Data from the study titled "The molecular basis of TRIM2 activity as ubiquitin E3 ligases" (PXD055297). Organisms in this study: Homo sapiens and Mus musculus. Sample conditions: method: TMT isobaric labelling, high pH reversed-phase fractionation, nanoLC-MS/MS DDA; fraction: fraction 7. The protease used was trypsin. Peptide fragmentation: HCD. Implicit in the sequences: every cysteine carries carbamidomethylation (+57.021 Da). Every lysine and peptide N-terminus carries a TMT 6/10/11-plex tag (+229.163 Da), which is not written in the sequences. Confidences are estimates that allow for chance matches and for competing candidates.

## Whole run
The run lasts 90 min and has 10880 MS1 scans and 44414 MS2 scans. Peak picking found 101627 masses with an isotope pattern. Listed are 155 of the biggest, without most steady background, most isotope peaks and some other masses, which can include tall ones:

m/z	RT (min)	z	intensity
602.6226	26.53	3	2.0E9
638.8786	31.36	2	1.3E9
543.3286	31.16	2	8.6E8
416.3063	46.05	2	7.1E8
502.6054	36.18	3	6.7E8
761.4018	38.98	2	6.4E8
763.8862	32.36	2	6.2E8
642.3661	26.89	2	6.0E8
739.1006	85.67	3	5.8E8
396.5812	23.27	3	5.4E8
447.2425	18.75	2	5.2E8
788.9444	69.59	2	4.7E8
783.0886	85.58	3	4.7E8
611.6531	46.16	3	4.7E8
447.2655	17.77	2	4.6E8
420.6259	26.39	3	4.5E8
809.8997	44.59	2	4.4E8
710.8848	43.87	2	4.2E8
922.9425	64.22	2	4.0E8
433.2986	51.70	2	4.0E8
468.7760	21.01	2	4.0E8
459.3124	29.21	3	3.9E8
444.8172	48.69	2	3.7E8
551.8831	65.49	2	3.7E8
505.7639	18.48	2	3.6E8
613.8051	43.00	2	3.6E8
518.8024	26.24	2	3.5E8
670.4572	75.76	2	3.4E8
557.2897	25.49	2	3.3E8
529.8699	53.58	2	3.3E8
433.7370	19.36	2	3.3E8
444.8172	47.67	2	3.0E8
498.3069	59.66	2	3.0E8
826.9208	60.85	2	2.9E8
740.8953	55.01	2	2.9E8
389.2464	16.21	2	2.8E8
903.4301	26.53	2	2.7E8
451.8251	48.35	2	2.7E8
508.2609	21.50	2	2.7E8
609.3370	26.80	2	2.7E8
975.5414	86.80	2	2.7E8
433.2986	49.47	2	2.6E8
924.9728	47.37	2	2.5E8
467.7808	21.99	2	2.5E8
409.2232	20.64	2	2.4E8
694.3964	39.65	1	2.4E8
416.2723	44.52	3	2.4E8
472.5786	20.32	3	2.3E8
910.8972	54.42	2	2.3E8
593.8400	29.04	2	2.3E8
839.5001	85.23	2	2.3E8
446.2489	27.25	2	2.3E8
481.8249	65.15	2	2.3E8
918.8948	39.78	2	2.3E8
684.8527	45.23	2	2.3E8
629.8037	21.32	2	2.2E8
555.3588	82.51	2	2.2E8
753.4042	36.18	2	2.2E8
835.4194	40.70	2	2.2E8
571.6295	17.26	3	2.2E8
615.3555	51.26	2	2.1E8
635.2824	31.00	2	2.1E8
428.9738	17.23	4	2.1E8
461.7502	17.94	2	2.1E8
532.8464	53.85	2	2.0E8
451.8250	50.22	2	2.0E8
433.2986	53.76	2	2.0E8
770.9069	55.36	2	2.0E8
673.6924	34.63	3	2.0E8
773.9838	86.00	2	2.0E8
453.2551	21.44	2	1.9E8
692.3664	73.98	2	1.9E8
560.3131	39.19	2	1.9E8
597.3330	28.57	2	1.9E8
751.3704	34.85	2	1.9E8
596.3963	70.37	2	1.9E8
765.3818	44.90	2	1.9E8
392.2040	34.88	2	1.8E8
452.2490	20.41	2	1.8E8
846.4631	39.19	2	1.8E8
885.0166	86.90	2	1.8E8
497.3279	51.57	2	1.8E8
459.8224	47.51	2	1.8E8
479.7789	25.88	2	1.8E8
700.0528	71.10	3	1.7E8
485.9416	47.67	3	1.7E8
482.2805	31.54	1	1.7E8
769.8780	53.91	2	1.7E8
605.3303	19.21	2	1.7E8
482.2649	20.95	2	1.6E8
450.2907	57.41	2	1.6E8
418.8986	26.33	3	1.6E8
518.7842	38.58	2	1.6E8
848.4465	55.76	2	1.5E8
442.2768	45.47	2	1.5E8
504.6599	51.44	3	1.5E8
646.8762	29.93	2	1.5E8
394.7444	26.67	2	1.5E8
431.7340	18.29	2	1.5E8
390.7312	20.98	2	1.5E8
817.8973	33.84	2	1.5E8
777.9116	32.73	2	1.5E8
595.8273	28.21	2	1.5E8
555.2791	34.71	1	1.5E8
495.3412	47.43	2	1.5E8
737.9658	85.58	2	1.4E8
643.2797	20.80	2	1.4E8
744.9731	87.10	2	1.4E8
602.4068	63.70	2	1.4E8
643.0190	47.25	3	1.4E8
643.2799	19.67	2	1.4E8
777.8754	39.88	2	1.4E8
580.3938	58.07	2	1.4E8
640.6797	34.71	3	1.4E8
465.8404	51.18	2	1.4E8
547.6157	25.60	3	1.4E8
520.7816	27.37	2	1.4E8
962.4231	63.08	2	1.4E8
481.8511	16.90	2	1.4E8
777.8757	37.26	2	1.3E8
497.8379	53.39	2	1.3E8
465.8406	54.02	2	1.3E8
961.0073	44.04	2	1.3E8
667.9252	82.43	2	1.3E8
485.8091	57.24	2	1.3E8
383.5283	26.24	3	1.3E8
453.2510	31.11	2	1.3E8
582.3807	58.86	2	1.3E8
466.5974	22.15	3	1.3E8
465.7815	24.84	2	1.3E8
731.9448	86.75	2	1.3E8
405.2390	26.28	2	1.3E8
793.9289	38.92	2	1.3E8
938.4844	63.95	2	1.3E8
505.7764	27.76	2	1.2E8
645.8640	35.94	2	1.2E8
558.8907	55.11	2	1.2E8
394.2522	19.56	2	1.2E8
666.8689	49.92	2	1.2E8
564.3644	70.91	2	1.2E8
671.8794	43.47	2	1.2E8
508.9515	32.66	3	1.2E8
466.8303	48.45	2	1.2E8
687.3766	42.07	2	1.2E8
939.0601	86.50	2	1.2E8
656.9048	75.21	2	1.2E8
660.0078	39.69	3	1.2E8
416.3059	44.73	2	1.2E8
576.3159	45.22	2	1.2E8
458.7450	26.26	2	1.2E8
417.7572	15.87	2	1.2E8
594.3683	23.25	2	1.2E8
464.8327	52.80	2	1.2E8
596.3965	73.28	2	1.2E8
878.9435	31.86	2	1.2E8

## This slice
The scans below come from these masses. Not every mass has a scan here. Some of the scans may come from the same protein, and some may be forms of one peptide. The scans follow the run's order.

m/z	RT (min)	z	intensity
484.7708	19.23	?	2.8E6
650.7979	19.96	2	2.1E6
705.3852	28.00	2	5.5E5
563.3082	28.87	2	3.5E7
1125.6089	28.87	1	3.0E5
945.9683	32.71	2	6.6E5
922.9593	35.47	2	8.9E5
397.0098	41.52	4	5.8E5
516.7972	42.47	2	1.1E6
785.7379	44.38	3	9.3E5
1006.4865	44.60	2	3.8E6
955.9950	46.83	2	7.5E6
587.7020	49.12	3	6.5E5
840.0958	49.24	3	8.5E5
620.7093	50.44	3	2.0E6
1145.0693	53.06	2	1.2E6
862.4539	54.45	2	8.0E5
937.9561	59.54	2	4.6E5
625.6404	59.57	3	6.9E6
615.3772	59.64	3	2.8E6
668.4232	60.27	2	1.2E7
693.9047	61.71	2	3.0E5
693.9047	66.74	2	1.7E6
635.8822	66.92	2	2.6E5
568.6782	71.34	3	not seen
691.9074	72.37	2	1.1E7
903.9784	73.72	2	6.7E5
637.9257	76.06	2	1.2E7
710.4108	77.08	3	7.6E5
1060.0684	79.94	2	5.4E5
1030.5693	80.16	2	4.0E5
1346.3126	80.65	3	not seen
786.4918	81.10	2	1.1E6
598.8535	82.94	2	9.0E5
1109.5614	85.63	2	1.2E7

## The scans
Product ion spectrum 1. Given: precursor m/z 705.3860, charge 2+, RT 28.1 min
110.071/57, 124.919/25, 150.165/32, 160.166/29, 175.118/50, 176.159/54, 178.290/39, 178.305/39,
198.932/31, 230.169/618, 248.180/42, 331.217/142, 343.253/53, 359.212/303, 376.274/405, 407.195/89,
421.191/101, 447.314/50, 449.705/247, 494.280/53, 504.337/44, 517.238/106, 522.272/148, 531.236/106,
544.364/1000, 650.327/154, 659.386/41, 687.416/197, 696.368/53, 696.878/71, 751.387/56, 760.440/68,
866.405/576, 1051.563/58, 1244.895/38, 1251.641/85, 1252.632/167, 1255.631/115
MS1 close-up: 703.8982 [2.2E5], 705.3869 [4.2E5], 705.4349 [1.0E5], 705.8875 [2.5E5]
Peptide matches:
1) EYQTDPAK 99%
From: Protein unc-13 homolog A (Unc13a, Q4KUS2)
Peak identities: 230.169 [tag ion] | 331.217 [a1] | 359.212 [b1] | 376.274 [y1] | 447.314 [y2] | 494.280 [a2] | 522.272 [b2] | 544.364 [y3] | 650.327 [b3] | 659.386 [y4] | 696.878 [precursor-NH3++] | 751.387 [b4] | 760.440 [y5] | 866.405 [b5] | 1051.563 [y7]

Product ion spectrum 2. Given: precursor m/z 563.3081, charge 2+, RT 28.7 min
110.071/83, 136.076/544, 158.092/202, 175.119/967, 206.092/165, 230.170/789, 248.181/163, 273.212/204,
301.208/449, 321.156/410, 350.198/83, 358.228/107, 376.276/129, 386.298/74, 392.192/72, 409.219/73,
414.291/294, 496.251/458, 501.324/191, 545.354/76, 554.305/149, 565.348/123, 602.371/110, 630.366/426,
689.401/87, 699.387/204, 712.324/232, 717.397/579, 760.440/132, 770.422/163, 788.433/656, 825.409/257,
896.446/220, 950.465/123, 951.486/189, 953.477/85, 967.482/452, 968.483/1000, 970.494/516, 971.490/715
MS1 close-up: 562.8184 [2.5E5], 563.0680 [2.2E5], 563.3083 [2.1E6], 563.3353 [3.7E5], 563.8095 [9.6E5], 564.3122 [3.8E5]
Peptide matches:
1) ALSESYAR 90%
2) ALSESAYR 5%
The peaks leave doubt about the order of one residue pair.
From: Bromodomain containing 3, opposite strand (Brd3os, A0A1B0GRB6)
Peak identities for the first candidate: 136.076 [immonium Y] | 158.092 [y1-NH3] | 175.119 [y1] | 230.170 [tag ion] | 273.212 [a1] | 301.208 [b1] | 386.298 [a2] | 392.192 [y3-NH3] | 409.219 [y3] | 414.291 [b2] | 496.251 [y4] | 501.324 [b3] | 554.305 [precursor-H2O++] | 602.371 [a4] | 630.366 [b4] | 689.401 [a5] | 699.387 [b5-H2O] | 712.324 [y6] | 717.397 [b5] | 825.409 [y7]

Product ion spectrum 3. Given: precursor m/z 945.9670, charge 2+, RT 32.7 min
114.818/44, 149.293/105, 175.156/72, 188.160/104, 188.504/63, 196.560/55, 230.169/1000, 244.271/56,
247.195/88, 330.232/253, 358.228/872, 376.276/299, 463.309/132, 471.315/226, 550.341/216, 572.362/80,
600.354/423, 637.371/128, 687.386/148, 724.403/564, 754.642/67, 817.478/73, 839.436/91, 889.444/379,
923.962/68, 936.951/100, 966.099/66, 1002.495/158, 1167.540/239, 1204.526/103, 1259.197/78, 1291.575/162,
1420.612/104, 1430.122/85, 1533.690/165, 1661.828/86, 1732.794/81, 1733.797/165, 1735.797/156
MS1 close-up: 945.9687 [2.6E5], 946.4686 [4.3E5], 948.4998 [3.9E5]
Peptide matches:
1) QIESSDYDSSSSK 99%
From: Inhibitor of growth protein 4 (Ing4, Q8C0D7)
Peak identities: 230.169 [tag ion] | 330.232 [a1] | 358.228 [b1] | 376.276 [y1] | 463.309 [y2] | 471.315 [b2] | 550.341 [y3] | 572.362 [a3] | 600.354 [b3] | 637.371 [y4] | 687.386 [b4] | 724.403 [y5] | 839.436 [y6] | 889.444 [b6] | 936.951 [precursor-H2O++] | 1002.495 [y7] | 1167.540 [b8] | 1291.575 [y10] | 1420.612 [y11] | 1533.690 [y12]

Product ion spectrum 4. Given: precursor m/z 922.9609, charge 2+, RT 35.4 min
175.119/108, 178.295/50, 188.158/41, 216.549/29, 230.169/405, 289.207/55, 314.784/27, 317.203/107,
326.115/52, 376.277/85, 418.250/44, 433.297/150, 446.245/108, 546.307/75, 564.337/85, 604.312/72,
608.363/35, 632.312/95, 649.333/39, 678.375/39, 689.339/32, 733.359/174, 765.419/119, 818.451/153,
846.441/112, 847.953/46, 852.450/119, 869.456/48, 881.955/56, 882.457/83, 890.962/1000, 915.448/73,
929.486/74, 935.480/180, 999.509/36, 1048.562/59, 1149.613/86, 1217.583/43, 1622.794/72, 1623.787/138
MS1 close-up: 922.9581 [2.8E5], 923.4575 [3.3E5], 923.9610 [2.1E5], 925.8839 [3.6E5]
Peptide matches:
1) SEGETIM[Oxidation]SSNMGK 99%
From: Coatomer subunit delta (Arcn1, Q5XJY5)
Peak identities: 230.169 [tag ion] | 289.207 [a1] | 317.203 [b1] | 376.277 [y1] | 418.250 [a2] | 433.297 [y2] | 446.245 [b2] | 564.337 [y3] | 604.312 [a4] | 632.312 [b4] | 678.375 [y4] | 733.359 [b5] | 765.419 [y5] | 818.451 [a6] | 846.441 [b6] | 852.450 [y6] | 890.962 [precursor-CH4SO++] | 935.480 [y7-CH4SO] | 1048.562 [y8-CH4SO] | 1149.613 [y9-CH4SO] | 1217.583 [b10-CH4SO]

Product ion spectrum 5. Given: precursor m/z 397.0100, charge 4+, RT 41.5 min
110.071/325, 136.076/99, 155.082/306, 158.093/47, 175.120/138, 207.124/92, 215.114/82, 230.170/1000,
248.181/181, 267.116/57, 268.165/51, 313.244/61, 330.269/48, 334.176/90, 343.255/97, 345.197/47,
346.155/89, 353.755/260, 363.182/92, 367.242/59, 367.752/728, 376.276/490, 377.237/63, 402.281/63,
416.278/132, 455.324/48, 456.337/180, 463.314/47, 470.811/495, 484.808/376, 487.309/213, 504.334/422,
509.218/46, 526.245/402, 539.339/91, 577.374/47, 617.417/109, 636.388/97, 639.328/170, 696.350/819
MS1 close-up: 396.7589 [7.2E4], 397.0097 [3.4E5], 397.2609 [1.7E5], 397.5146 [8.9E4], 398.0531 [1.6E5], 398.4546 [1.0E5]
Peptide matches:
1) FKPHLQK 95%
From: Tumor necrosis factor alpha-induced protein 8 (Tnfaip8, Q921Z5)
Peak identities: 110.071 [immonium H] | 230.170 [tag ion] | 367.752 [b2++] | 376.276 [y1] | 377.237 [b1] | 416.278 [b3++] | 484.808 [b4++] | 487.309 [y2-NH3] | 504.334 [y2] | 617.417 [y3]

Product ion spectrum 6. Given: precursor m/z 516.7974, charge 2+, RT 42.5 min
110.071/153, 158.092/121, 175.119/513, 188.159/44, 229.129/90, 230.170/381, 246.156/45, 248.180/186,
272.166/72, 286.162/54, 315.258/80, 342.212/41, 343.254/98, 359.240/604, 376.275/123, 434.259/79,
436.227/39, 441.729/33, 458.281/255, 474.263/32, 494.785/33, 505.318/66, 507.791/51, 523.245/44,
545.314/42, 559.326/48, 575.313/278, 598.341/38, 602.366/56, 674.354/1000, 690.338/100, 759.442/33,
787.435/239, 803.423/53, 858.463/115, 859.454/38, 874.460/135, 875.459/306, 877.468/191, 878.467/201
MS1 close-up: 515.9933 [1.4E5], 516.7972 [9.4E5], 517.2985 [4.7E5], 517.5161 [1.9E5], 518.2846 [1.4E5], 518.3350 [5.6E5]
Peptide matches:
1) LDTDLAR 99%
From: Inhibitor of growth protein 4 (Ing4, Q8C0D7)
Peak identities: 158.092 [y1-NH3] | 175.119 [y1] | 229.129 [y2-NH3] | 230.170 [tag ion] | 246.156 [y2] | 315.258 [a1] | 342.212 [y3-NH3] | 343.254 [b1] | 359.240 [y3] | 458.281 [b2] | 474.263 [y4] | 507.791 [precursor-H2O++] | 559.326 [b3] | 575.313 [y5] | 674.354 [b4] | 690.338 [y6] | 759.442 [a5] | 787.435 [b5]

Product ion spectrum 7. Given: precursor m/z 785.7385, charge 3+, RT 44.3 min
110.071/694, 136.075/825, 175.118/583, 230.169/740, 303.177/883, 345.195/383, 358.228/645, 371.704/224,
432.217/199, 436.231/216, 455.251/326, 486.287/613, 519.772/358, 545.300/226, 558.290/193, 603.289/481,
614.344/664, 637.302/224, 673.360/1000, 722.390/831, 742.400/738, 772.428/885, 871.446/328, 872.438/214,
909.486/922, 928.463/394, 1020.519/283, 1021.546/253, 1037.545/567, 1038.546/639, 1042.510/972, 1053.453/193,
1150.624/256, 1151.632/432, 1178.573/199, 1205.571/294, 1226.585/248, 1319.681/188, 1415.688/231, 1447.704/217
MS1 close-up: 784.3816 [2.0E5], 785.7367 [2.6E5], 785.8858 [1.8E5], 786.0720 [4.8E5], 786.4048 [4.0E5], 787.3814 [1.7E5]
Peptide matches:
1) QQQQEGNYLQHVQLEQR 99%
From: RanBP-type and C3HC4-type zinc finger-containing protein 1 (Rbck1, Q9WUB0)
Peak identities: 110.071 [immonium H] | 136.075 [immonium Y] | 175.118 [y1] | 230.169 [tag ion] | 303.177 [y2] | 358.228 [b1] | 432.217 [y3] | 455.251 [y7++] | 486.287 [b2] | 545.300 [y4] | 614.344 [b3] | 673.360 [y5] | 742.400 [b4] | 772.428 [y6] | 871.446 [b5] | 909.486 [y7] | 928.463 [b6] | 1020.519 [y8-NH3] | 1037.545 [y8] | 1038.546 [y8 13C] | 1042.510 [b7] | 1150.624 [y9] | 1205.571 [b8]

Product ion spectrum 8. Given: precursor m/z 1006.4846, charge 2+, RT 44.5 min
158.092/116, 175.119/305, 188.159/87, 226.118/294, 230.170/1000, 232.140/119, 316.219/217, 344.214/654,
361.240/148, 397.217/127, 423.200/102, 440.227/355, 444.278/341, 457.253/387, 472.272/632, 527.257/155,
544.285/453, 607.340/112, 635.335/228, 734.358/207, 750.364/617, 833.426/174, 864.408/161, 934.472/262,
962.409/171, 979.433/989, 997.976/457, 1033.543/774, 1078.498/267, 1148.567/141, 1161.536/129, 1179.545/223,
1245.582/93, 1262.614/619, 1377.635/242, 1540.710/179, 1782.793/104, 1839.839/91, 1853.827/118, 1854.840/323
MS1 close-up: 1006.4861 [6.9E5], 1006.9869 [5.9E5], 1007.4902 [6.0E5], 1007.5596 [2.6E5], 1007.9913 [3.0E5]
Peptide matches:
1) NQYDNDVTVW[Trp->Kynurenin]SPQGR 90%
From: Proteasome subunit alpha type-1 (Psma1, Q9R1P4)
Peak identities: 158.092 [y1-NH3] | 175.119 [y1] | 226.118 [int. PQ] | 230.170 [tag ion] | 232.140 [y2] | 316.219 [a1] | 344.214 [b1] | 440.227 [y4-NH3] | 444.278 [a2] | 457.253 [y4] | 472.272 [b2] | 527.257 [y5-NH3] | 544.285 [y5] | 607.340 [a3] | 635.335 [b3] | 734.358 [y6] | 750.364 [b4] | 833.426 [y7] | 864.408 [b5] | 934.472 [y8] | 962.409 [b6-NH3] | 979.433 [b6] | 997.976 [precursor-NH3++] | 1033.543 [y9] | 1078.498 [b7] | 1148.567 [y10] | 1161.536 [b8-H2O] | 1179.545 [b8] | 1245.582 [y11-NH3] | 1262.614 [y11] | 1377.635 [y12] | 1540.710 [y13]

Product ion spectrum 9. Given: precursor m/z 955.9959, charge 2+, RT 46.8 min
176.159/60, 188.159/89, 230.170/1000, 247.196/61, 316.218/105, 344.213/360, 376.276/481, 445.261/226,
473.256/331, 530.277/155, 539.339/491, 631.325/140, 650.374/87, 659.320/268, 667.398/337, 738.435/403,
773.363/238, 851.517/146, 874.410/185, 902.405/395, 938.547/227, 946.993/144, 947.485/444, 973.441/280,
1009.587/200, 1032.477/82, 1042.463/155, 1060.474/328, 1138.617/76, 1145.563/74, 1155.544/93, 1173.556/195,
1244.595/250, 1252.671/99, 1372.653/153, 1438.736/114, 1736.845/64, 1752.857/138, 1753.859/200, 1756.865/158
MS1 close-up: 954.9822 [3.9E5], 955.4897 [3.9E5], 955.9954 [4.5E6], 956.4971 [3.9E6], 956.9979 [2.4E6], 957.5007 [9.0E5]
Peptide matches:
1) NEGENEASLAQYK 99%
From: Small ribosomal subunit protein mS35 (Mrps35, Q8BJZ4)
Peak identities: 230.170 [tag ion] | 316.218 [a1] | 344.213 [b1] | 376.276 [y1] | 445.261 [a2] | 473.256 [b2] | 530.277 [b3] | 539.339 [y2] | 631.325 [a4] | 650.374 [y3-NH3] | 659.320 [b4] | 667.398 [y3] | 738.435 [y4] | 773.363 [b5] | 851.517 [y5] | 874.410 [a6] | 902.405 [b6] | 938.547 [y6] | 946.993 [precursor-H2O++] | 947.485 [precursor-NH3++] | 973.441 [b7] | 1009.587 [y7] | 1032.477 [a8] | 1042.463 [b8-H2O] | 1060.474 [b8] | 1145.563 [a9] | 1155.544 [b9-H2O] | 1173.556 [b9] | 1244.595 [b10] | 1252.671 [y9] | 1372.653 [b11] | 1438.736 [y11]

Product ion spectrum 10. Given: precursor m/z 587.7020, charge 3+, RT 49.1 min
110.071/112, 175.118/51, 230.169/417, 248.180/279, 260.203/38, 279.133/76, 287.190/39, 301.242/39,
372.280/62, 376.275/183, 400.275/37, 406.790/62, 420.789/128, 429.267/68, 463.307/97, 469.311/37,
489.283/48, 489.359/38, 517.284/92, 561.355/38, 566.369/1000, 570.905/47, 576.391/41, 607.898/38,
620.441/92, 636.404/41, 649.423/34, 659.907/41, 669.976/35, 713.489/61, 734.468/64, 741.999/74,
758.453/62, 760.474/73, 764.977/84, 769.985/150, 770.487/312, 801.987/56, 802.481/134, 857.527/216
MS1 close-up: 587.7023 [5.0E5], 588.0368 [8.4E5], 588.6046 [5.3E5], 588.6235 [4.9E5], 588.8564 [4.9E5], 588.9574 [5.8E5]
Peptide matches:
1) GLM[Oxidation]KPPSLSK 99%
From: Glutaminyl-peptide cyclotransferase-like protein (Qpctl, Q8BH73)
Peak identities: 230.169 [tag ion] | 287.190 [b1] | 372.280 [a2] | 376.275 [y1] | 400.275 [b2] | 429.267 [y6++] | 463.307 [y2] | 566.369 [precursor-CH4SO+++] | 576.391 [y3] | 607.898 [y7++] | 760.474 [y5] | 857.527 [y6]

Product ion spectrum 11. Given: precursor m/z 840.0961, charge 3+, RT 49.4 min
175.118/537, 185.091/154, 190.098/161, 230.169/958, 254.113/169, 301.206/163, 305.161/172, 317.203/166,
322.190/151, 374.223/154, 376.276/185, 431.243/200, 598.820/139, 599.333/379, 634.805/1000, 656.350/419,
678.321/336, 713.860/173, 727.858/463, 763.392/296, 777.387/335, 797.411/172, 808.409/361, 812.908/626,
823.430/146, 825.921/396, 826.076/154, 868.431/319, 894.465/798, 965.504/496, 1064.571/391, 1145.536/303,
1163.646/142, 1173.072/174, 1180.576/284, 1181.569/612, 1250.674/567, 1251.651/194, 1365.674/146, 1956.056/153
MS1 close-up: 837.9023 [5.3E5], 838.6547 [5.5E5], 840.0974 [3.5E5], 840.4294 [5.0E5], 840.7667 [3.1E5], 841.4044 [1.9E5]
Peptide matches:
1) SGGPAGPDREDSVVAPSSTTVFR 99%
From: Tetratricopeptide repeat protein 28 (Ttc28, Q80XJ3)
Peak identities: 175.118 [y1] | 185.091 [int. PS] | 230.169 [tag ion] | 305.161 [y2-NH3] | 317.203 [b1] | 322.190 [y2] | 374.223 [b2] | 431.243 [b3] | 599.333 [b5] | 634.805 [b11++] | 656.350 [b6] | 678.321 [b12++] | 727.858 [b13++] | 777.387 [b14++] | 797.411 [y7] | 812.908 [b15++] | 825.921 [y15++] | 868.431 [b8] | 894.465 [y8] | 965.504 [y9] | 1064.571 [y10] | 1163.646 [y11] | 1250.674 [y12]

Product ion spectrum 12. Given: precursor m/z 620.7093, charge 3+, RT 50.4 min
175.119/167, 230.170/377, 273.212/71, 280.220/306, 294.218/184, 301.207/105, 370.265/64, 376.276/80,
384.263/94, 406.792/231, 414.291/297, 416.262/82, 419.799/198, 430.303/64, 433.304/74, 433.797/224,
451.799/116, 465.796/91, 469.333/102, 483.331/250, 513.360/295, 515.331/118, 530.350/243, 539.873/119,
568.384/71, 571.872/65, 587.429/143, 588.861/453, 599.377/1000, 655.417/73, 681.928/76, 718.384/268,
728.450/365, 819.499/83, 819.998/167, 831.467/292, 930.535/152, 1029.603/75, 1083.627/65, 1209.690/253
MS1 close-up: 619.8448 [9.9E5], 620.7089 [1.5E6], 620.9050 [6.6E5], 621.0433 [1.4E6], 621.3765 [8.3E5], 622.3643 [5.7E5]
Peptide matches:
1) KPM[Oxidation]VVLGSSALQR 99%
From: NADH-ubiquinone oxidoreductase 75 kDa subunit, mitochondrial (Ndufs1, Q91VD9)
Peak identities: 175.119 [y1] | 230.170 [tag ion] | 294.218 [b1++] | 416.262 [y3] | 465.796 [b4++] | 515.331 [b5++] | 571.872 [b6++] | 587.429 [b1] | 599.377 [precursor-CH4SO+++] | 718.384 [y7] | 831.467 [y8] | 930.535 [y9] | 1029.603 [y10] | 1209.690 [y12-CH4SO]

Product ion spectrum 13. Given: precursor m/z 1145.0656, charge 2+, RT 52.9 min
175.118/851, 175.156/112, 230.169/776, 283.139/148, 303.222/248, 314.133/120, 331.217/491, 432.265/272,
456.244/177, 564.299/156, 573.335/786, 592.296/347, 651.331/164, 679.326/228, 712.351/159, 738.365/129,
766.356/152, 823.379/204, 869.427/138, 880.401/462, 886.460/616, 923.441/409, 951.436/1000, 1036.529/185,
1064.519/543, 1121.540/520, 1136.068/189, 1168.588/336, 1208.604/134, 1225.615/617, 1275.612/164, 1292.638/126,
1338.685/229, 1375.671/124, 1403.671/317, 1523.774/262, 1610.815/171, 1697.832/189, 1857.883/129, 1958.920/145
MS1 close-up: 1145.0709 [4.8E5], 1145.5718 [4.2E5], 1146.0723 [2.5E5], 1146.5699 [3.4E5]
Peptide matches:
1) TTCSSGGALGPGQPSEGLLDR 99%
From: CKLF-like MARVEL transmembrane domain-containing protein 7 (Cmtm7, Q9ESD6)
Peak identities: 175.118 [y1] | 230.169 [tag ion] | 283.139 [int. PGQ] | 303.222 [a1] | 314.133 [int. PSE] | 331.217 [b1] | 432.265 [b2] | 564.299 [a3] | 573.335 [y5] | 592.296 [b3] | 651.331 [a4] | 679.326 [b4] | 738.365 [a5] | 766.356 [b5] | 823.379 [b6] | 869.427 [y8-NH3] | 880.401 [b7] | 886.460 [y8] | 923.441 [a8] | 951.436 [b8] | 1036.529 [a9] | 1064.519 [b9] | 1121.540 [b10] | 1136.068 [precursor-H2O++] | 1168.588 [y11] | 1225.615 [y12] | 1275.612 [b12] | 1338.685 [y13] | 1375.671 [a13] | 1403.671 [b13] | 1523.774 [y16] | 1610.815 [y17] | 1697.832 [y18] | 1857.883 [y19] | 1958.920 [y20]

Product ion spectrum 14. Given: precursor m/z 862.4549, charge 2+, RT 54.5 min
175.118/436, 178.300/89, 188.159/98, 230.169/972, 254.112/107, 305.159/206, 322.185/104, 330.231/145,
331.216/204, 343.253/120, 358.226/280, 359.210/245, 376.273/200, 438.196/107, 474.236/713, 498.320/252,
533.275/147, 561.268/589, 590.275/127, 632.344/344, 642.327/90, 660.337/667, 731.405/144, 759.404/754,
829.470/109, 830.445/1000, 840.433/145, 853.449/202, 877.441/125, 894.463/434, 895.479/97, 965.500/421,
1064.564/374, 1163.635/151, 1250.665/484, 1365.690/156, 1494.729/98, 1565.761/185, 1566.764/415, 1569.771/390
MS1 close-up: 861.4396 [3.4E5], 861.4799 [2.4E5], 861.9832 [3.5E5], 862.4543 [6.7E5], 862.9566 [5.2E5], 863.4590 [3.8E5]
Relative to scan 11, the neutral mass is about 794.37 Da lighter. Recurring here: scan 11's y1, y2, y8, y9, y10, y11 and y12.
Peptide matches:
1) EDSVVAPSSTTVFR 99%
From: Tetratricopeptide repeat protein 28 (Ttc28, Q80XJ3)
Peak identities: 175.118 [y1] | 230.169 [tag ion] | 305.159 [y2-NH3] | 322.185 [y2] | 331.216 [a1] | 359.210 [b1] | 474.236 [b2] | 533.275 [a3] | 561.268 [b3] | 632.344 [a4] | 642.327 [b4-H2O] | 660.337 [b4] | 731.405 [a5] | 759.404 [b5] | 830.445 [b6] | 853.449 [precursor-H2O++] | 877.441 [y8-NH3] | 894.463 [y8] | 965.500 [y9] | 1064.564 [y10] | 1163.635 [y11] | 1250.665 [y12] | 1365.690 [y13]

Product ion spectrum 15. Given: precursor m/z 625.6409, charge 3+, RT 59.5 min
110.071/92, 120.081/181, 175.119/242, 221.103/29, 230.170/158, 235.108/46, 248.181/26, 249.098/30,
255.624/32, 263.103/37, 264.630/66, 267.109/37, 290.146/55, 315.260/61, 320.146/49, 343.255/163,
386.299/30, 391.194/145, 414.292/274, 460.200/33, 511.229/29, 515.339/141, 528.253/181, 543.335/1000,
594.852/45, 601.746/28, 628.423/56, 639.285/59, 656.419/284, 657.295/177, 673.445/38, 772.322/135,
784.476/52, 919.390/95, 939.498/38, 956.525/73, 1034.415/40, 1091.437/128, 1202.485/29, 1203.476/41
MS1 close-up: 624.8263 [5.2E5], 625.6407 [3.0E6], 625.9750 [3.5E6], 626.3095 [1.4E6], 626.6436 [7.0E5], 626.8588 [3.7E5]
Peptide matches:
1) LAELQGDFDEHTDR 99%
From: Isoform 2 of Inhibitor of nuclear factor kappa-B kinase-interacting protein (Ikbip, Q9DBZ1-2)
Peak identities: 110.071 [immonium H] | 120.081 [immonium F] | 175.119 [y1] | 230.170 [tag ion] | 235.108 [int. DF-CO] | 249.098 [int. EH-H2O] | 255.624 [y4-H2O++] | 263.103 [int. DF] | 264.630 [y4++] | 267.109 [int. EH] | 290.146 [y2] | 315.260 [a1] | 320.146 [y5-H2O++] | 343.255 [b1] | 386.299 [a2] | 391.194 [y3] | 414.292 [b2] | 460.200 [y7++] | 511.229 [y4-NH3] | 515.339 [a3] | 528.253 [y4] | 543.335 [b3] | 628.423 [a4] | 639.285 [y5-H2O] | 656.419 [b4] | 657.295 [y5] | 772.322 [y6] | 784.476 [b5] | 919.390 [y7] | 939.498 [b7-NH3] | 956.525 [b7] | 1034.415 [y8] | 1091.437 [y9]

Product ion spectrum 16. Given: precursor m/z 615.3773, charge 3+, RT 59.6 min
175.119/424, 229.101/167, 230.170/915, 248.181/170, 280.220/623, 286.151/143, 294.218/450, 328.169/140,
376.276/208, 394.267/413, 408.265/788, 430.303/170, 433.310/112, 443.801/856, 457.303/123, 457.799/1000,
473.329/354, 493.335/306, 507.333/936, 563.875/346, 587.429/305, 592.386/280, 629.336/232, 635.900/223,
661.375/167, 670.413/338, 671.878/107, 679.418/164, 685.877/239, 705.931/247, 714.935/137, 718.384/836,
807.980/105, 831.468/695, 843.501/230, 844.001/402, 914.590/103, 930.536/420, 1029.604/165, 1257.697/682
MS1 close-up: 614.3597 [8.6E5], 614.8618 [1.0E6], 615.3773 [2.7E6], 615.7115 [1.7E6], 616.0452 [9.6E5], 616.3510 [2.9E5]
Against scan 12, this peptide measures about 16.00 Da lighter. The peaks in common include scan 12's b1, b1++, y1, y7, y8, y9 and y10. Shifted by that mass, divided by the ion's charge: scan 12's b4++ to 457.799, b5++ to 507.333, b6++ to 563.875.
Peptide matches:
1) KPMVVLGSSALQR 99%
From: NADH-ubiquinone oxidoreductase 75 kDa subunit, mitochondrial (Ndufs1, Q91VD9)
Peak identities: 175.119 [y1] | 229.101 [int. PM] | 230.170 [tag ion] | 286.151 [y2-NH3] | 294.218 [b1++] | 328.169 [int. PMV] | 408.265 [b3++] | 457.799 [b4++] | 507.333 [b5++] | 563.875 [b6++] | 587.429 [b1] | 592.386 [b7++] | 635.900 [b8++] | 670.413 [b9-H2O++] | 679.418 [b9++] | 705.931 [b10-H2O++] | 714.935 [b10++] | 718.384 [y7] | 831.468 [y8] | 914.590 [b4] | 930.536 [y9] | 1029.604 [y10] | 1257.697 [y12]

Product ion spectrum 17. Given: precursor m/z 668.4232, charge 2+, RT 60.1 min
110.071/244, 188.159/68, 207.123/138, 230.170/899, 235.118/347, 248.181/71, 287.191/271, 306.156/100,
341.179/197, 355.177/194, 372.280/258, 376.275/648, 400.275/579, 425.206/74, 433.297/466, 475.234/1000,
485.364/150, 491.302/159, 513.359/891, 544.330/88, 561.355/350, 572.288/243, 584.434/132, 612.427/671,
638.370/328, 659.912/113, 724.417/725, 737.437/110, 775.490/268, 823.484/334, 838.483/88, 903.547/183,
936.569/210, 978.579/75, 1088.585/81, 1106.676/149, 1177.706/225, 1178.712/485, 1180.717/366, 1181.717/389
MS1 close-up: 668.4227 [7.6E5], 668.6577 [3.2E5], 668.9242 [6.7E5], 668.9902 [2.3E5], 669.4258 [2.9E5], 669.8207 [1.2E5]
Peptide matches:
1) GLLVYQGK 99%
From: NADH-cytochrome b5 reductase 3 (Cyb5r3, Q9DCN2)
Peak identities: 230.170 [tag ion] | 287.191 [b1] | 372.280 [a2] | 376.275 [y1] | 400.275 [b2] | 433.297 [y2] | 485.364 [a3] | 513.359 [b3] | 544.330 [y3-NH3] | 561.355 [y3] | 584.434 [a4] | 612.427 [b4] | 659.912 [precursor-NH3++] | 724.417 [y4] | 775.490 [b5] | 823.484 [y5] | 903.547 [b6] | 936.569 [y6]

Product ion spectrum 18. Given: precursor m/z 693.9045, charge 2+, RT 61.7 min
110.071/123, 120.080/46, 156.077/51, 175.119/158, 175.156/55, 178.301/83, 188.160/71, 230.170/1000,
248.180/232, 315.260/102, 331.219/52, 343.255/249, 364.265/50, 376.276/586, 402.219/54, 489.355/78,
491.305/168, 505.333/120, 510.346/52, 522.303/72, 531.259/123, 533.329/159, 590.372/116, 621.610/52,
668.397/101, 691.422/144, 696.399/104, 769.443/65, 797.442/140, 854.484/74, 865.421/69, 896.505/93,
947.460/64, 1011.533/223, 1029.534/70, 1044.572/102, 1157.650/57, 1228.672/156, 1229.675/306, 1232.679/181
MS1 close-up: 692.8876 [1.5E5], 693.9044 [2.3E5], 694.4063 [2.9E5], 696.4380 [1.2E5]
Peptide matches:
1) LW[Trp->Kynurenin]YTVDK 90%
From: NADH-cytochrome b5 reductase 3 (Cyb5r3, Q9DCN2)
Peak identities: 230.170 [tag ion] | 315.260 [a1] | 343.255 [b1] | 376.276 [y1] | 491.305 [y2] | 505.333 [a2] | 533.329 [b2] | 590.372 [y3] | 668.397 [a3] | 691.422 [y4] | 696.399 [b3] | 769.443 [a4] | 797.442 [b4] | 854.484 [y5] | 896.505 [b5] | 1011.533 [b6]

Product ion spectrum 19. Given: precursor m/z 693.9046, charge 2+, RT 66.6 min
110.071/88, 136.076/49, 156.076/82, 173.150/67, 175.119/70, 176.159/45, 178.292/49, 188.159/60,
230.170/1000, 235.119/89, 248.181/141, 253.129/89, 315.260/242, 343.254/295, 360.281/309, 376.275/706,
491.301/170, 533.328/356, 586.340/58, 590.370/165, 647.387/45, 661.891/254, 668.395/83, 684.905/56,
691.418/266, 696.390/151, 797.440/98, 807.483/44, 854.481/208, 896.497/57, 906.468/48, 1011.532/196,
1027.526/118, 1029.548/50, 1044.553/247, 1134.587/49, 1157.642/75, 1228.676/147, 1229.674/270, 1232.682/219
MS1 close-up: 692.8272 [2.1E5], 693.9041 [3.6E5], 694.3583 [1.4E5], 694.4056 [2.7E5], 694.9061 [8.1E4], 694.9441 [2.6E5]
Same precursor as scan 18, but 5 min later. Shared peaks include scan 18's b3, b4, b6, y1, y2, y3, y4 and y5.
Peptide matches:
1) LW[Trp->Kynurenin]YTVDK 90%
From: NADH-cytochrome b5 reductase 3 (Cyb5r3, Q9DCN2)
Peak identities: 136.076 [immonium Y] | 230.170 [tag ion] | 315.260 [a1] | 343.254 [b1] | 376.275 [y1] | 491.301 [y2] | 533.328 [b2] | 590.370 [y3] | 668.395 [a3] | 684.905 [precursor-H2O++] | 691.418 [y4] | 696.390 [b3] | 797.440 [b4] | 854.481 [y5] | 1011.532 [b6] | 1027.526 [y6-NH3] | 1044.553 [y6]

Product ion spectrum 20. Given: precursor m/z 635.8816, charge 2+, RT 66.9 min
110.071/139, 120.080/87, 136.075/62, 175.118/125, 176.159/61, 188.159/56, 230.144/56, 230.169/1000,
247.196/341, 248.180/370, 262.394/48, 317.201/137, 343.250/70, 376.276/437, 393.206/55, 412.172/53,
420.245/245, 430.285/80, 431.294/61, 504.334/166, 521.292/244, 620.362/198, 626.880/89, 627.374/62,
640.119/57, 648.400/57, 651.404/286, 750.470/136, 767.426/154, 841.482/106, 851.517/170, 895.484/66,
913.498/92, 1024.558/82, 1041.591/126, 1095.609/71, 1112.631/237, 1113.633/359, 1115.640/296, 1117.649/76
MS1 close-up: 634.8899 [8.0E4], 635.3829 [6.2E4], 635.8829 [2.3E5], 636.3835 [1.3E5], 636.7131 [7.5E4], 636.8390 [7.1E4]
Peptide matches:
1) SGFVFQK 98%
From: MKIAA4198 protein (Stambp, Q5DTH9)
Peak identities: 120.080 [immonium F] | 230.169 [tag ion] | 317.201 [b1] | 376.276 [y1] | 504.334 [y2] | 521.292 [b3] | 620.362 [b4] | 626.880 [precursor-H2O++] | 627.374 [precursor-NH3++] | 651.404 [y3] | 750.470 [y4] | 767.426 [b5] | 895.484 [b6]

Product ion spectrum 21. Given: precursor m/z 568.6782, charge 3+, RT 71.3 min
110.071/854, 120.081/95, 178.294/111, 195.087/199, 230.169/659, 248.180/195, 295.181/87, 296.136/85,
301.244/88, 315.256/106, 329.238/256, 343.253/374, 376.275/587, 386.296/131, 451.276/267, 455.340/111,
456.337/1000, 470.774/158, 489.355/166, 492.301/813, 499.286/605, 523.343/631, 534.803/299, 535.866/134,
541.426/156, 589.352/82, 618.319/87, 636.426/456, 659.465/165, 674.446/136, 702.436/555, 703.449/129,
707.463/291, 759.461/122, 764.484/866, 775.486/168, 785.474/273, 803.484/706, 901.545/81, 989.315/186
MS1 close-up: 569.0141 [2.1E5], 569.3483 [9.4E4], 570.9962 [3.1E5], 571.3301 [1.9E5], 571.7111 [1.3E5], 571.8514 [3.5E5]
Peptide matches:
1) VYPLTHGALFK 99%
From: CKLF-like MARVEL transmembrane domain-containing protein 7 (Cmtm7, Q9ESD6)
Peak identities: 110.071 [immonium H] | 120.081 [immonium F] | 195.087 [int. HG] | 230.169 [tag ion] | 296.136 [int. THG] | 301.244 [a1] | 329.238 [b1] | 376.275 [y1] | 451.276 [y6++] | 470.774 [b6++] | 492.301 [b2] | 499.286 [b7++] | 523.343 [y2] | 534.803 [b8++] | 589.352 [b3] | 636.426 [y3] | 674.446 [a4] | 702.436 [b4] | 707.463 [y4] | 764.484 [y5] | 775.486 [a5] | 785.474 [b5-H2O] | 803.484 [b5] | 901.545 [y6]

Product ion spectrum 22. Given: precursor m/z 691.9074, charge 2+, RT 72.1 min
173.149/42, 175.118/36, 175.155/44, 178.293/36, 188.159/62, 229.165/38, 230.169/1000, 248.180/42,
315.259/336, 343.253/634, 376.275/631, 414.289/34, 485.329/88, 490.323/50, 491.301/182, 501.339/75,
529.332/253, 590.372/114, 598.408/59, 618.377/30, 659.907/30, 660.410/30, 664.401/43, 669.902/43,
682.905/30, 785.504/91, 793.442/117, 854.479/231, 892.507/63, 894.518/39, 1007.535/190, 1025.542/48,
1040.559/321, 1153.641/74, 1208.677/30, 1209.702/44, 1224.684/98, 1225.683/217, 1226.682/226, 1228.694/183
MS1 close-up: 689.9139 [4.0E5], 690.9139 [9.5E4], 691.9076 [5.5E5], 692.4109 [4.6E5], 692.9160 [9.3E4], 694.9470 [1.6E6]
Against scan 18, this peptide measures about 3.99 Da lighter. Recurring here: scan 18's b1, y1, y2, y3 and y5. Shifted by that mass: that scan's b2 to 529.332, b4 to 793.442, b5 to 892.507, b6 to 1007.535.
Peptide matches:
1) LWYTVDK 95%
From: NADH-cytochrome b5 reductase 3 (Cyb5r3, Q9DCN2)
Peak identities: 230.169 [tag ion] | 315.259 [a1] | 343.253 [b1] | 376.275 [y1] | 491.301 [y2] | 501.339 [a2] | 529.332 [b2] | 590.372 [y3] | 664.401 [a3] | 682.905 [precursor-H2O++] | 793.442 [b4] | 854.479 [y5] | 892.507 [b5] | 1007.535 [b6] | 1040.559 [y6]

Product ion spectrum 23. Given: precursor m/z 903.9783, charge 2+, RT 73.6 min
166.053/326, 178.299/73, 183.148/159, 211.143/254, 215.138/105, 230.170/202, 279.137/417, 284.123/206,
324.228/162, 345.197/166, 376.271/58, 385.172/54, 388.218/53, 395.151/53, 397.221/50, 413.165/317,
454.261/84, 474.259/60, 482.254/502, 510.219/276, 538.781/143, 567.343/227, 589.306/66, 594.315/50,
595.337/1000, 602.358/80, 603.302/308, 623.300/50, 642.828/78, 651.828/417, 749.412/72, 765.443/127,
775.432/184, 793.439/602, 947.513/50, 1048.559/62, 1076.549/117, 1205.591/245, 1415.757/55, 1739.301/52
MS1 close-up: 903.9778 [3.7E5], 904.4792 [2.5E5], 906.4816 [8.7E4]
Peptide matches:
1) DHLPTPGEEPLILM[Oxidation] 99%
From: NADH-cytochrome b5 reductase 3 (Cyb5r3, Q9DCN2)
Peak identities: 166.053 [y1] | 183.148 [int. LP-CO] | 211.143 [int. LP] | 215.138 [y2-CH4SO] | 230.170 [tag ion] | 279.137 [y2] | 284.123 [int. PGE] | 324.228 [int. PLI] | 345.197 [b1] | 385.172 [int. TPGE] | 413.165 [int. PGEE] | 454.261 [a2] | 474.259 [b7++] | 482.254 [b2] | 510.219 [int. PGEEP] | 538.781 [b8++] | 567.343 [a3] | 595.337 [b3] | 602.358 [y5] | 603.302 [b9++] | 623.300 [int. PGEEPL] | 642.828 [b10-H2O++] | 651.828 [b10++] | 765.443 [a5] | 775.432 [b5-H2O] | 793.439 [b5] | 947.513 [b7] | 1048.559 [a8] | 1076.549 [b8] | 1205.591 [b9]

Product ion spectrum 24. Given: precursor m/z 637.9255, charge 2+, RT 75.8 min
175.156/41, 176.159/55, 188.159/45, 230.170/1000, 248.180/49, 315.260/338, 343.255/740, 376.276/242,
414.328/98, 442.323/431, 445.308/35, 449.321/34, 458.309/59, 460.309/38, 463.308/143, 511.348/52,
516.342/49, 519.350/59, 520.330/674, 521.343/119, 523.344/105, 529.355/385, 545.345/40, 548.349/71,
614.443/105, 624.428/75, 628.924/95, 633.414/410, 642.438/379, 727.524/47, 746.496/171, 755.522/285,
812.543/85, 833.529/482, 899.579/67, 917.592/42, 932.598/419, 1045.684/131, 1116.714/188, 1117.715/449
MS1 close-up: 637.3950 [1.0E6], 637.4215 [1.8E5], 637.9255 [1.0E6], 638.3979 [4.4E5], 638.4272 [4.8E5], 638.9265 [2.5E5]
Peptide matches:
1) LVSLIGSK 99%
From: Proteasome subunit alpha type-1 (Psma1, Q9R1P4)
Peak identities: 230.170 [tag ion] | 315.260 [a1] | 343.255 [b1] | 376.276 [y1] | 414.328 [a2] | 442.323 [b2] | 463.308 [y2] | 511.348 [b3-H2O] | 520.330 [y3] | 529.355 [b3] | 614.443 [a4] | 624.428 [b4-H2O] | 628.924 [precursor-H2O++] | 633.414 [y4] | 642.438 [b4] | 727.524 [a5] | 746.496 [y5] | 755.522 [b5] | 812.543 [b6] | 833.529 [y6] | 899.579 [b7] | 932.598 [y7]

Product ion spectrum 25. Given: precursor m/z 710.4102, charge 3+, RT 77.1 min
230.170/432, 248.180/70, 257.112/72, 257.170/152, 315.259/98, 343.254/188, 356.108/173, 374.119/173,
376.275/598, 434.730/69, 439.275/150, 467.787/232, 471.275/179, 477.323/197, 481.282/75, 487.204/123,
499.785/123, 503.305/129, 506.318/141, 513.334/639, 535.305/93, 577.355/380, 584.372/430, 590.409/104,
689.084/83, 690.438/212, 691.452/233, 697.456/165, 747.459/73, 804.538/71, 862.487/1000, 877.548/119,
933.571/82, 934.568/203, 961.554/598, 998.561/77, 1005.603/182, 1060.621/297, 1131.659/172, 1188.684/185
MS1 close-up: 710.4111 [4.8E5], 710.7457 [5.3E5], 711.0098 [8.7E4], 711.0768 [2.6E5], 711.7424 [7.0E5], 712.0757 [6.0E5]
Peptide matches:
1) IYAIGDVVAGPM[Oxidation]LAHK 85%
2) IYAIGDVVAGP[Oxidation]MLAHK 10%
The doubt is over which residue is modified.
From: Dihydrolipoyl dehydrogenase, mitochondrial (Dld, O08749)
Peak identities for the first candidate: 230.170 [tag ion] | 257.170 [y2++] | 315.259 [a1] | 343.254 [b1] | 376.275 [y1] | 439.275 [y6-CH4SO++] | 467.787 [y7-CH4SO++] | 471.275 [y6++] | 499.785 [y7++] | 503.305 [y8-CH4SO++] | 506.318 [b2] | 513.334 [y2] | 535.305 [y8++] | 577.355 [b3] | 584.372 [y3] | 690.438 [b4] | 697.456 [y4] | 747.459 [b5] | 862.487 [b6] | 877.548 [y6-CH4SO] | 934.568 [y7-CH4SO] | 961.554 [b7] | 998.561 [y7] | 1005.603 [y8-CH4SO] | 1060.621 [b8] | 1131.659 [b9] | 1188.684 [b10]

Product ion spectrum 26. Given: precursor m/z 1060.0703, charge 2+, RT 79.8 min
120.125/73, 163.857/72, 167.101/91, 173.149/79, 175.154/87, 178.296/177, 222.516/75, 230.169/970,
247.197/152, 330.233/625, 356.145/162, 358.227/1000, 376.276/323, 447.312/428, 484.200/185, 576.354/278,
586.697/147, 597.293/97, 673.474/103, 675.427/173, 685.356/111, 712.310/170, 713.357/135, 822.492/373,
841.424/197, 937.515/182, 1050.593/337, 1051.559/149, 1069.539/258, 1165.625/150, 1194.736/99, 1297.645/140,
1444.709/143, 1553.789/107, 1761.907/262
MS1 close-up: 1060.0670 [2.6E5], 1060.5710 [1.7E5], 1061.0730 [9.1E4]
Peptide matches:
1) QPEEQLDLDFVEAK 99%
From: Signal-induced proliferation-associated 1-like protein 2 (Sipa1l2, Q80TE4)
Peak identities: 230.169 [tag ion] | 330.233 [a1] | 356.145 [int. PEE] | 358.227 [b1] | 376.276 [y1] | 447.312 [y2] | 484.200 [int. PEEQ] | 576.354 [y3] | 675.427 [y4] | 712.310 [int. PEEQLD] | 713.357 [b4] | 822.492 [y5] | 841.424 [b5] | 937.515 [y6] | 1050.593 [y7] | 1051.559 [precursor-NH3++] | 1069.539 [b7] | 1165.625 [y8] | 1297.645 [b9] | 1444.709 [b10] | 1761.907 [y13]

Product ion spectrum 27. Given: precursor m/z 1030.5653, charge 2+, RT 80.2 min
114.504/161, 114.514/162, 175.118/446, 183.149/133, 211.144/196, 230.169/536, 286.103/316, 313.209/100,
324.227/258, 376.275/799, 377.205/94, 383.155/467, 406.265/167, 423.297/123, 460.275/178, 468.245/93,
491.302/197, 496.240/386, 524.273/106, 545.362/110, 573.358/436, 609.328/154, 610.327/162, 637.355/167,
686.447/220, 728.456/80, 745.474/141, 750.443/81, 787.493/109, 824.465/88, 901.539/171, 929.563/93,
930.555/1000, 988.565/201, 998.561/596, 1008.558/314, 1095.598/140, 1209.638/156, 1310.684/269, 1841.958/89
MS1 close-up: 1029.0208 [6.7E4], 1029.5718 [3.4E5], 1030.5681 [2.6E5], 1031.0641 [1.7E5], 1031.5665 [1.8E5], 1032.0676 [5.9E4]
Peptide matches:
1) M[Oxidation]FLITNSPSSFVDK 90%
From: 5'-nucleotidase domain-containing protein 3 (Nt5dc3, Q3UHB1)
Peak identities: 230.169 [tag ion] | 376.275 [y1] | 377.205 [b1] | 460.275 [b2-CH4SO] | 491.302 [y2] | 524.273 [b2] | 573.358 [b3-CH4SO] | 637.355 [b3] | 686.447 [b4-CH4SO] | 750.443 [b4] | 787.493 [b5-CH4SO] | 824.465 [y5] | 901.539 [b6-CH4SO] | 988.565 [b7-CH4SO] | 998.561 [precursor-CH4SO++] | 1008.558 [y7] | 1095.598 [y8] | 1209.638 [y9] | 1310.684 [y10]

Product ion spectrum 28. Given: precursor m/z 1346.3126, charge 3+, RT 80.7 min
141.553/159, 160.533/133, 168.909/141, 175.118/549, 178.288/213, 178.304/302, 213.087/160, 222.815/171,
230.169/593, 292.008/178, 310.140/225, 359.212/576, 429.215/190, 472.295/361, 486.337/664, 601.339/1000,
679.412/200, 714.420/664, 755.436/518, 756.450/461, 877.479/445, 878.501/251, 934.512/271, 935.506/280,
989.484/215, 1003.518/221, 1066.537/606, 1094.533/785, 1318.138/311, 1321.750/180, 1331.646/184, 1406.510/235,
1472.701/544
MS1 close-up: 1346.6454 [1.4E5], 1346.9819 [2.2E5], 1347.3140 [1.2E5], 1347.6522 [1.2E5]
Peptide matches:
1) EIELYGCPPDFPEEEEEEEESSAKPGDIVVR 90%
From: Leucine--tRNA ligase, cytoplasmic (Lars1, Q8BMJ2)
Peak identities: 175.118 [y1] | 213.087 [int. PD] | 230.169 [tag ion] | 310.140 [int. PPD] | 359.212 [b1] | 472.295 [b2] | 486.337 [y4] | 601.339 [b3] | 714.420 [b4] | 755.436 [y7] | 877.479 [b5] | 934.512 [b6] | 1066.537 [y17++] | 1094.533 [b7]

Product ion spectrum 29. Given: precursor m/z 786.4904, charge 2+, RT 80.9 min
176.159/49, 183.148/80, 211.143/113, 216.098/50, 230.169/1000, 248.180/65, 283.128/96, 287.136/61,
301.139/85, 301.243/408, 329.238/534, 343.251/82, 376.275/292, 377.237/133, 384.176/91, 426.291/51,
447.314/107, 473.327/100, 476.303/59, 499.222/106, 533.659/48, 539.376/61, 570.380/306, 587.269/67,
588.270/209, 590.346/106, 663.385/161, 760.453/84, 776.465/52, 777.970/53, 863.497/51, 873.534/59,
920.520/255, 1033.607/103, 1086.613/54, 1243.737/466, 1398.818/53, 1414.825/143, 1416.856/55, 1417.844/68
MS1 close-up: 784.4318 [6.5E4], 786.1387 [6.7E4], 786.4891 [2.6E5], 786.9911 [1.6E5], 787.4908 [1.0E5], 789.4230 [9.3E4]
Peptide matches:
1) VPLIGSLSEAK 99%
From: Glutaminyl-peptide cyclotransferase-like protein (Qpctl, Q8BH73)
Peak identities: 183.148 [int. PL-CO] | 211.143 [int. PL] | 230.169 [tag ion] | 301.243 [a1] | 329.238 [b1] | 376.275 [y1] | 426.291 [b2] | 447.314 [y2] | 539.376 [b3] | 663.385 [y4] | 776.465 [y5] | 777.970 [precursor-NH3++] | 863.497 [y6] | 920.520 [y7] | 1033.607 [y8] | 1243.737 [y10]
Apparently also in the isolation window: FVNLGIEPPK, 2+, precursor 786.48. Ions: 473.327 [y2] | 476.303 [b2] | 570.380 [y3] | 590.346 [b3] | 760.453 [b5] | 873.534 [b6]

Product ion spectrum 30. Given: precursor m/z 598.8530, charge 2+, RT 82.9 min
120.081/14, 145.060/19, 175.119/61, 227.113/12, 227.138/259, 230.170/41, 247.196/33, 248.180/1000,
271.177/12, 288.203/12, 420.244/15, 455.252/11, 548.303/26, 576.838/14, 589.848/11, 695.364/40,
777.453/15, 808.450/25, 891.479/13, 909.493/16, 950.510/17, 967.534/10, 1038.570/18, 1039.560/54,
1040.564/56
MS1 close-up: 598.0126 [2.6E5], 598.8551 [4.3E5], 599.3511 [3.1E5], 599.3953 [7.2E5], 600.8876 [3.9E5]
Peptide matches:
1) W[Trp->Kynurenin]QFLTLR 40%
2) other 60%
From: Leucine--tRNA ligase, cytoplasmic (Lars1, Q8BMJ2), if the peptide is right
Peak identities: 120.081 [immonium F] | 175.119 [y1] | 230.170 [tag ion] | 271.177 [y2-NH3] | 288.203 [y2] | 420.244 [b1] | 548.303 [b2] | 589.848 [precursor-H2O++] | 695.364 [b3] | 777.453 [y6] | 808.450 [b4] | 891.479 [b5-H2O] | 909.493 [b5]

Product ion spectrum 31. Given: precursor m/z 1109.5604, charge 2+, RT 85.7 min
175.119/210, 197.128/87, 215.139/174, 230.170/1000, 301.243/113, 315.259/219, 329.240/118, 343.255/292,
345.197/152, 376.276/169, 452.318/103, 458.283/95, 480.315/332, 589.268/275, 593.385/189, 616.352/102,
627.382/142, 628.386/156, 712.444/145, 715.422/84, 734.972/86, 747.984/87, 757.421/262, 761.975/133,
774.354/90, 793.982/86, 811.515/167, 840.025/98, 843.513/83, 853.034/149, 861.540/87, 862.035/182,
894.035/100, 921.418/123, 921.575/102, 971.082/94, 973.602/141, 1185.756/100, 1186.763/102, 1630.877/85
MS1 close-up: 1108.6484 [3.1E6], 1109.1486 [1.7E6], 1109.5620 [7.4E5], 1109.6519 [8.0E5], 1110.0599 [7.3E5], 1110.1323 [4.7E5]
Peptide matches:
1) DEDAGGFIANLEPVALSDR 90%
From: Exosome complex component RRP4 (Exosc2, Q8VBV3)
Peak identities: 175.119 [y1] | 230.170 [tag ion] | 345.197 [b1] | 589.268 [b3] | 757.421 [y7] | 774.354 [b6] | 921.418 [b7]

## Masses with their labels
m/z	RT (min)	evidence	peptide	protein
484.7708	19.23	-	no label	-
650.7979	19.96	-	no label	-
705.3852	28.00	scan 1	EYQTDPAK	Unc13a
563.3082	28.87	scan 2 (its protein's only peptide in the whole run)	ALSESYAR	Brd3os (rests on one peptide)
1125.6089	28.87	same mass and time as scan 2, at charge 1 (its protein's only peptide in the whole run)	ALSESYAR	Brd3os (rests on one peptide)
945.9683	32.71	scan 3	QIESSDYDSSSSK	Ing4
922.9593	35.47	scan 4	SEGETIM[Oxidation]SSNMGK	Arcn1
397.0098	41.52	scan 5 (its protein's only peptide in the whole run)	FKPHLQK	Tnfaip8 (rests on one peptide)
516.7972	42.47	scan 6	LDTDLAR	Ing4
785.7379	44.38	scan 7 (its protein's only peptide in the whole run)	QQQQEGNYLQHVQLEQR	Rbck1 (rests on one peptide)
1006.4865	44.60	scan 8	NQYDNDVTVW[Trp->Kynurenin]SPQGR	Psma1
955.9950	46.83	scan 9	NEGENEASLAQYK	Mrps35
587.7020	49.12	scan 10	GLM[Oxidation]KPPSLSK	Qpctl
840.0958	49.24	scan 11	SGGPAGPDREDSVVAPSSTTVFR	Ttc28
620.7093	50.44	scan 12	KPM[Oxidation]VVLGSSALQR	Ndufs1
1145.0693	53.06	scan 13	TTCSSGGALGPGQPSEGLLDR	Cmtm7
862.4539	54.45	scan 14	EDSVVAPSSTTVFR	Ttc28
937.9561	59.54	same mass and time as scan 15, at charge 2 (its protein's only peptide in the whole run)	LAELQGDFDEHTDR	Ikbip (rests on one peptide)
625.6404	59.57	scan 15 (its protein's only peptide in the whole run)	LAELQGDFDEHTDR	Ikbip (rests on one peptide)
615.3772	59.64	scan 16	KPMVVLGSSALQR	Ndufs1
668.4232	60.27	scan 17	GLLVYQGK	Cyb5r3
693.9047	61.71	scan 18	LW[Trp->Kynurenin]YTVDK	Cyb5r3
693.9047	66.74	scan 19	LW[Trp->Kynurenin]YTVDK	Cyb5r3
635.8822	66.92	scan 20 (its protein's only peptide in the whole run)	SGFVFQK	Stambp (rests on one peptide)
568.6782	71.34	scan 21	VYPLTHGALFK	Cmtm7
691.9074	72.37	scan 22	LWYTVDK	Cyb5r3
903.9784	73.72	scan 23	DHLPTPGEEPLILM[Oxidation]	Cyb5r3
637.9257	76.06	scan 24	LVSLIGSK	Psma1
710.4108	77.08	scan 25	IYAIGDVVAGPM[Oxidation]LAHK (site uncertain)	Dld
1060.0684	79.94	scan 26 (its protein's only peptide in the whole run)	QPEEQLDLDFVEAK	Sipa1l2 (rests on one peptide)
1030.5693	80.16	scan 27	M[Oxidation]FLITNSPSSFVDK	Nt5dc3
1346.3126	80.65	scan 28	EIELYGCPPDFPEEEEEEEESSAKPGDIVVR	Lars1
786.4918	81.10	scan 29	VPLIGSLSEAK	Qpctl
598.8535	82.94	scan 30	W[Trp->Kynurenin]QFLTLR (only a guess)	Lars1, if the peptide is right
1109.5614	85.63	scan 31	DEDAGGFIANLEPVALSDR	Exosc2

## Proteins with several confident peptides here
- Scans 3 and 6: 2 peptides of Inhibitor of growth protein 4 (Ing4, Q8C0D7). These scans cover residues 100-106 and 115-127 of its 249 residues.
- Scans 8 and 24: 2 peptides of Proteasome subunit alpha type-1 (Psma1, Q9R1P4). These scans cover residues 4-18 and 108-115 of its 263 residues.
- Scans 10 and 29: 2 peptides of Glutaminyl-peptide cyclotransferase-like protein (Qpctl, Q8BH73). These scans cover residues 17-26 and 71-81 of its 383 residues.
- Scans 11 and 14: 2 peptides of Tetratricopeptide repeat protein 28 (Ttc28, Q80XJ3). These scans cover residues 2177-2199 of its 2450 residues.
- Scans 13 and 21: 2 peptides of CKLF-like MARVEL transmembrane domain-containing protein 7 (Cmtm7, Q9ESD6). These scans cover residues 10-41 of its 167 residues.
- Scans 17, 18, 19, 22 and 23: 3 peptides of NADH-cytochrome b5 reductase 3 (Cyb5r3, Q9DCN2). These scans cover residues 147-154, 235-241 and 260-273 of its 301 residues.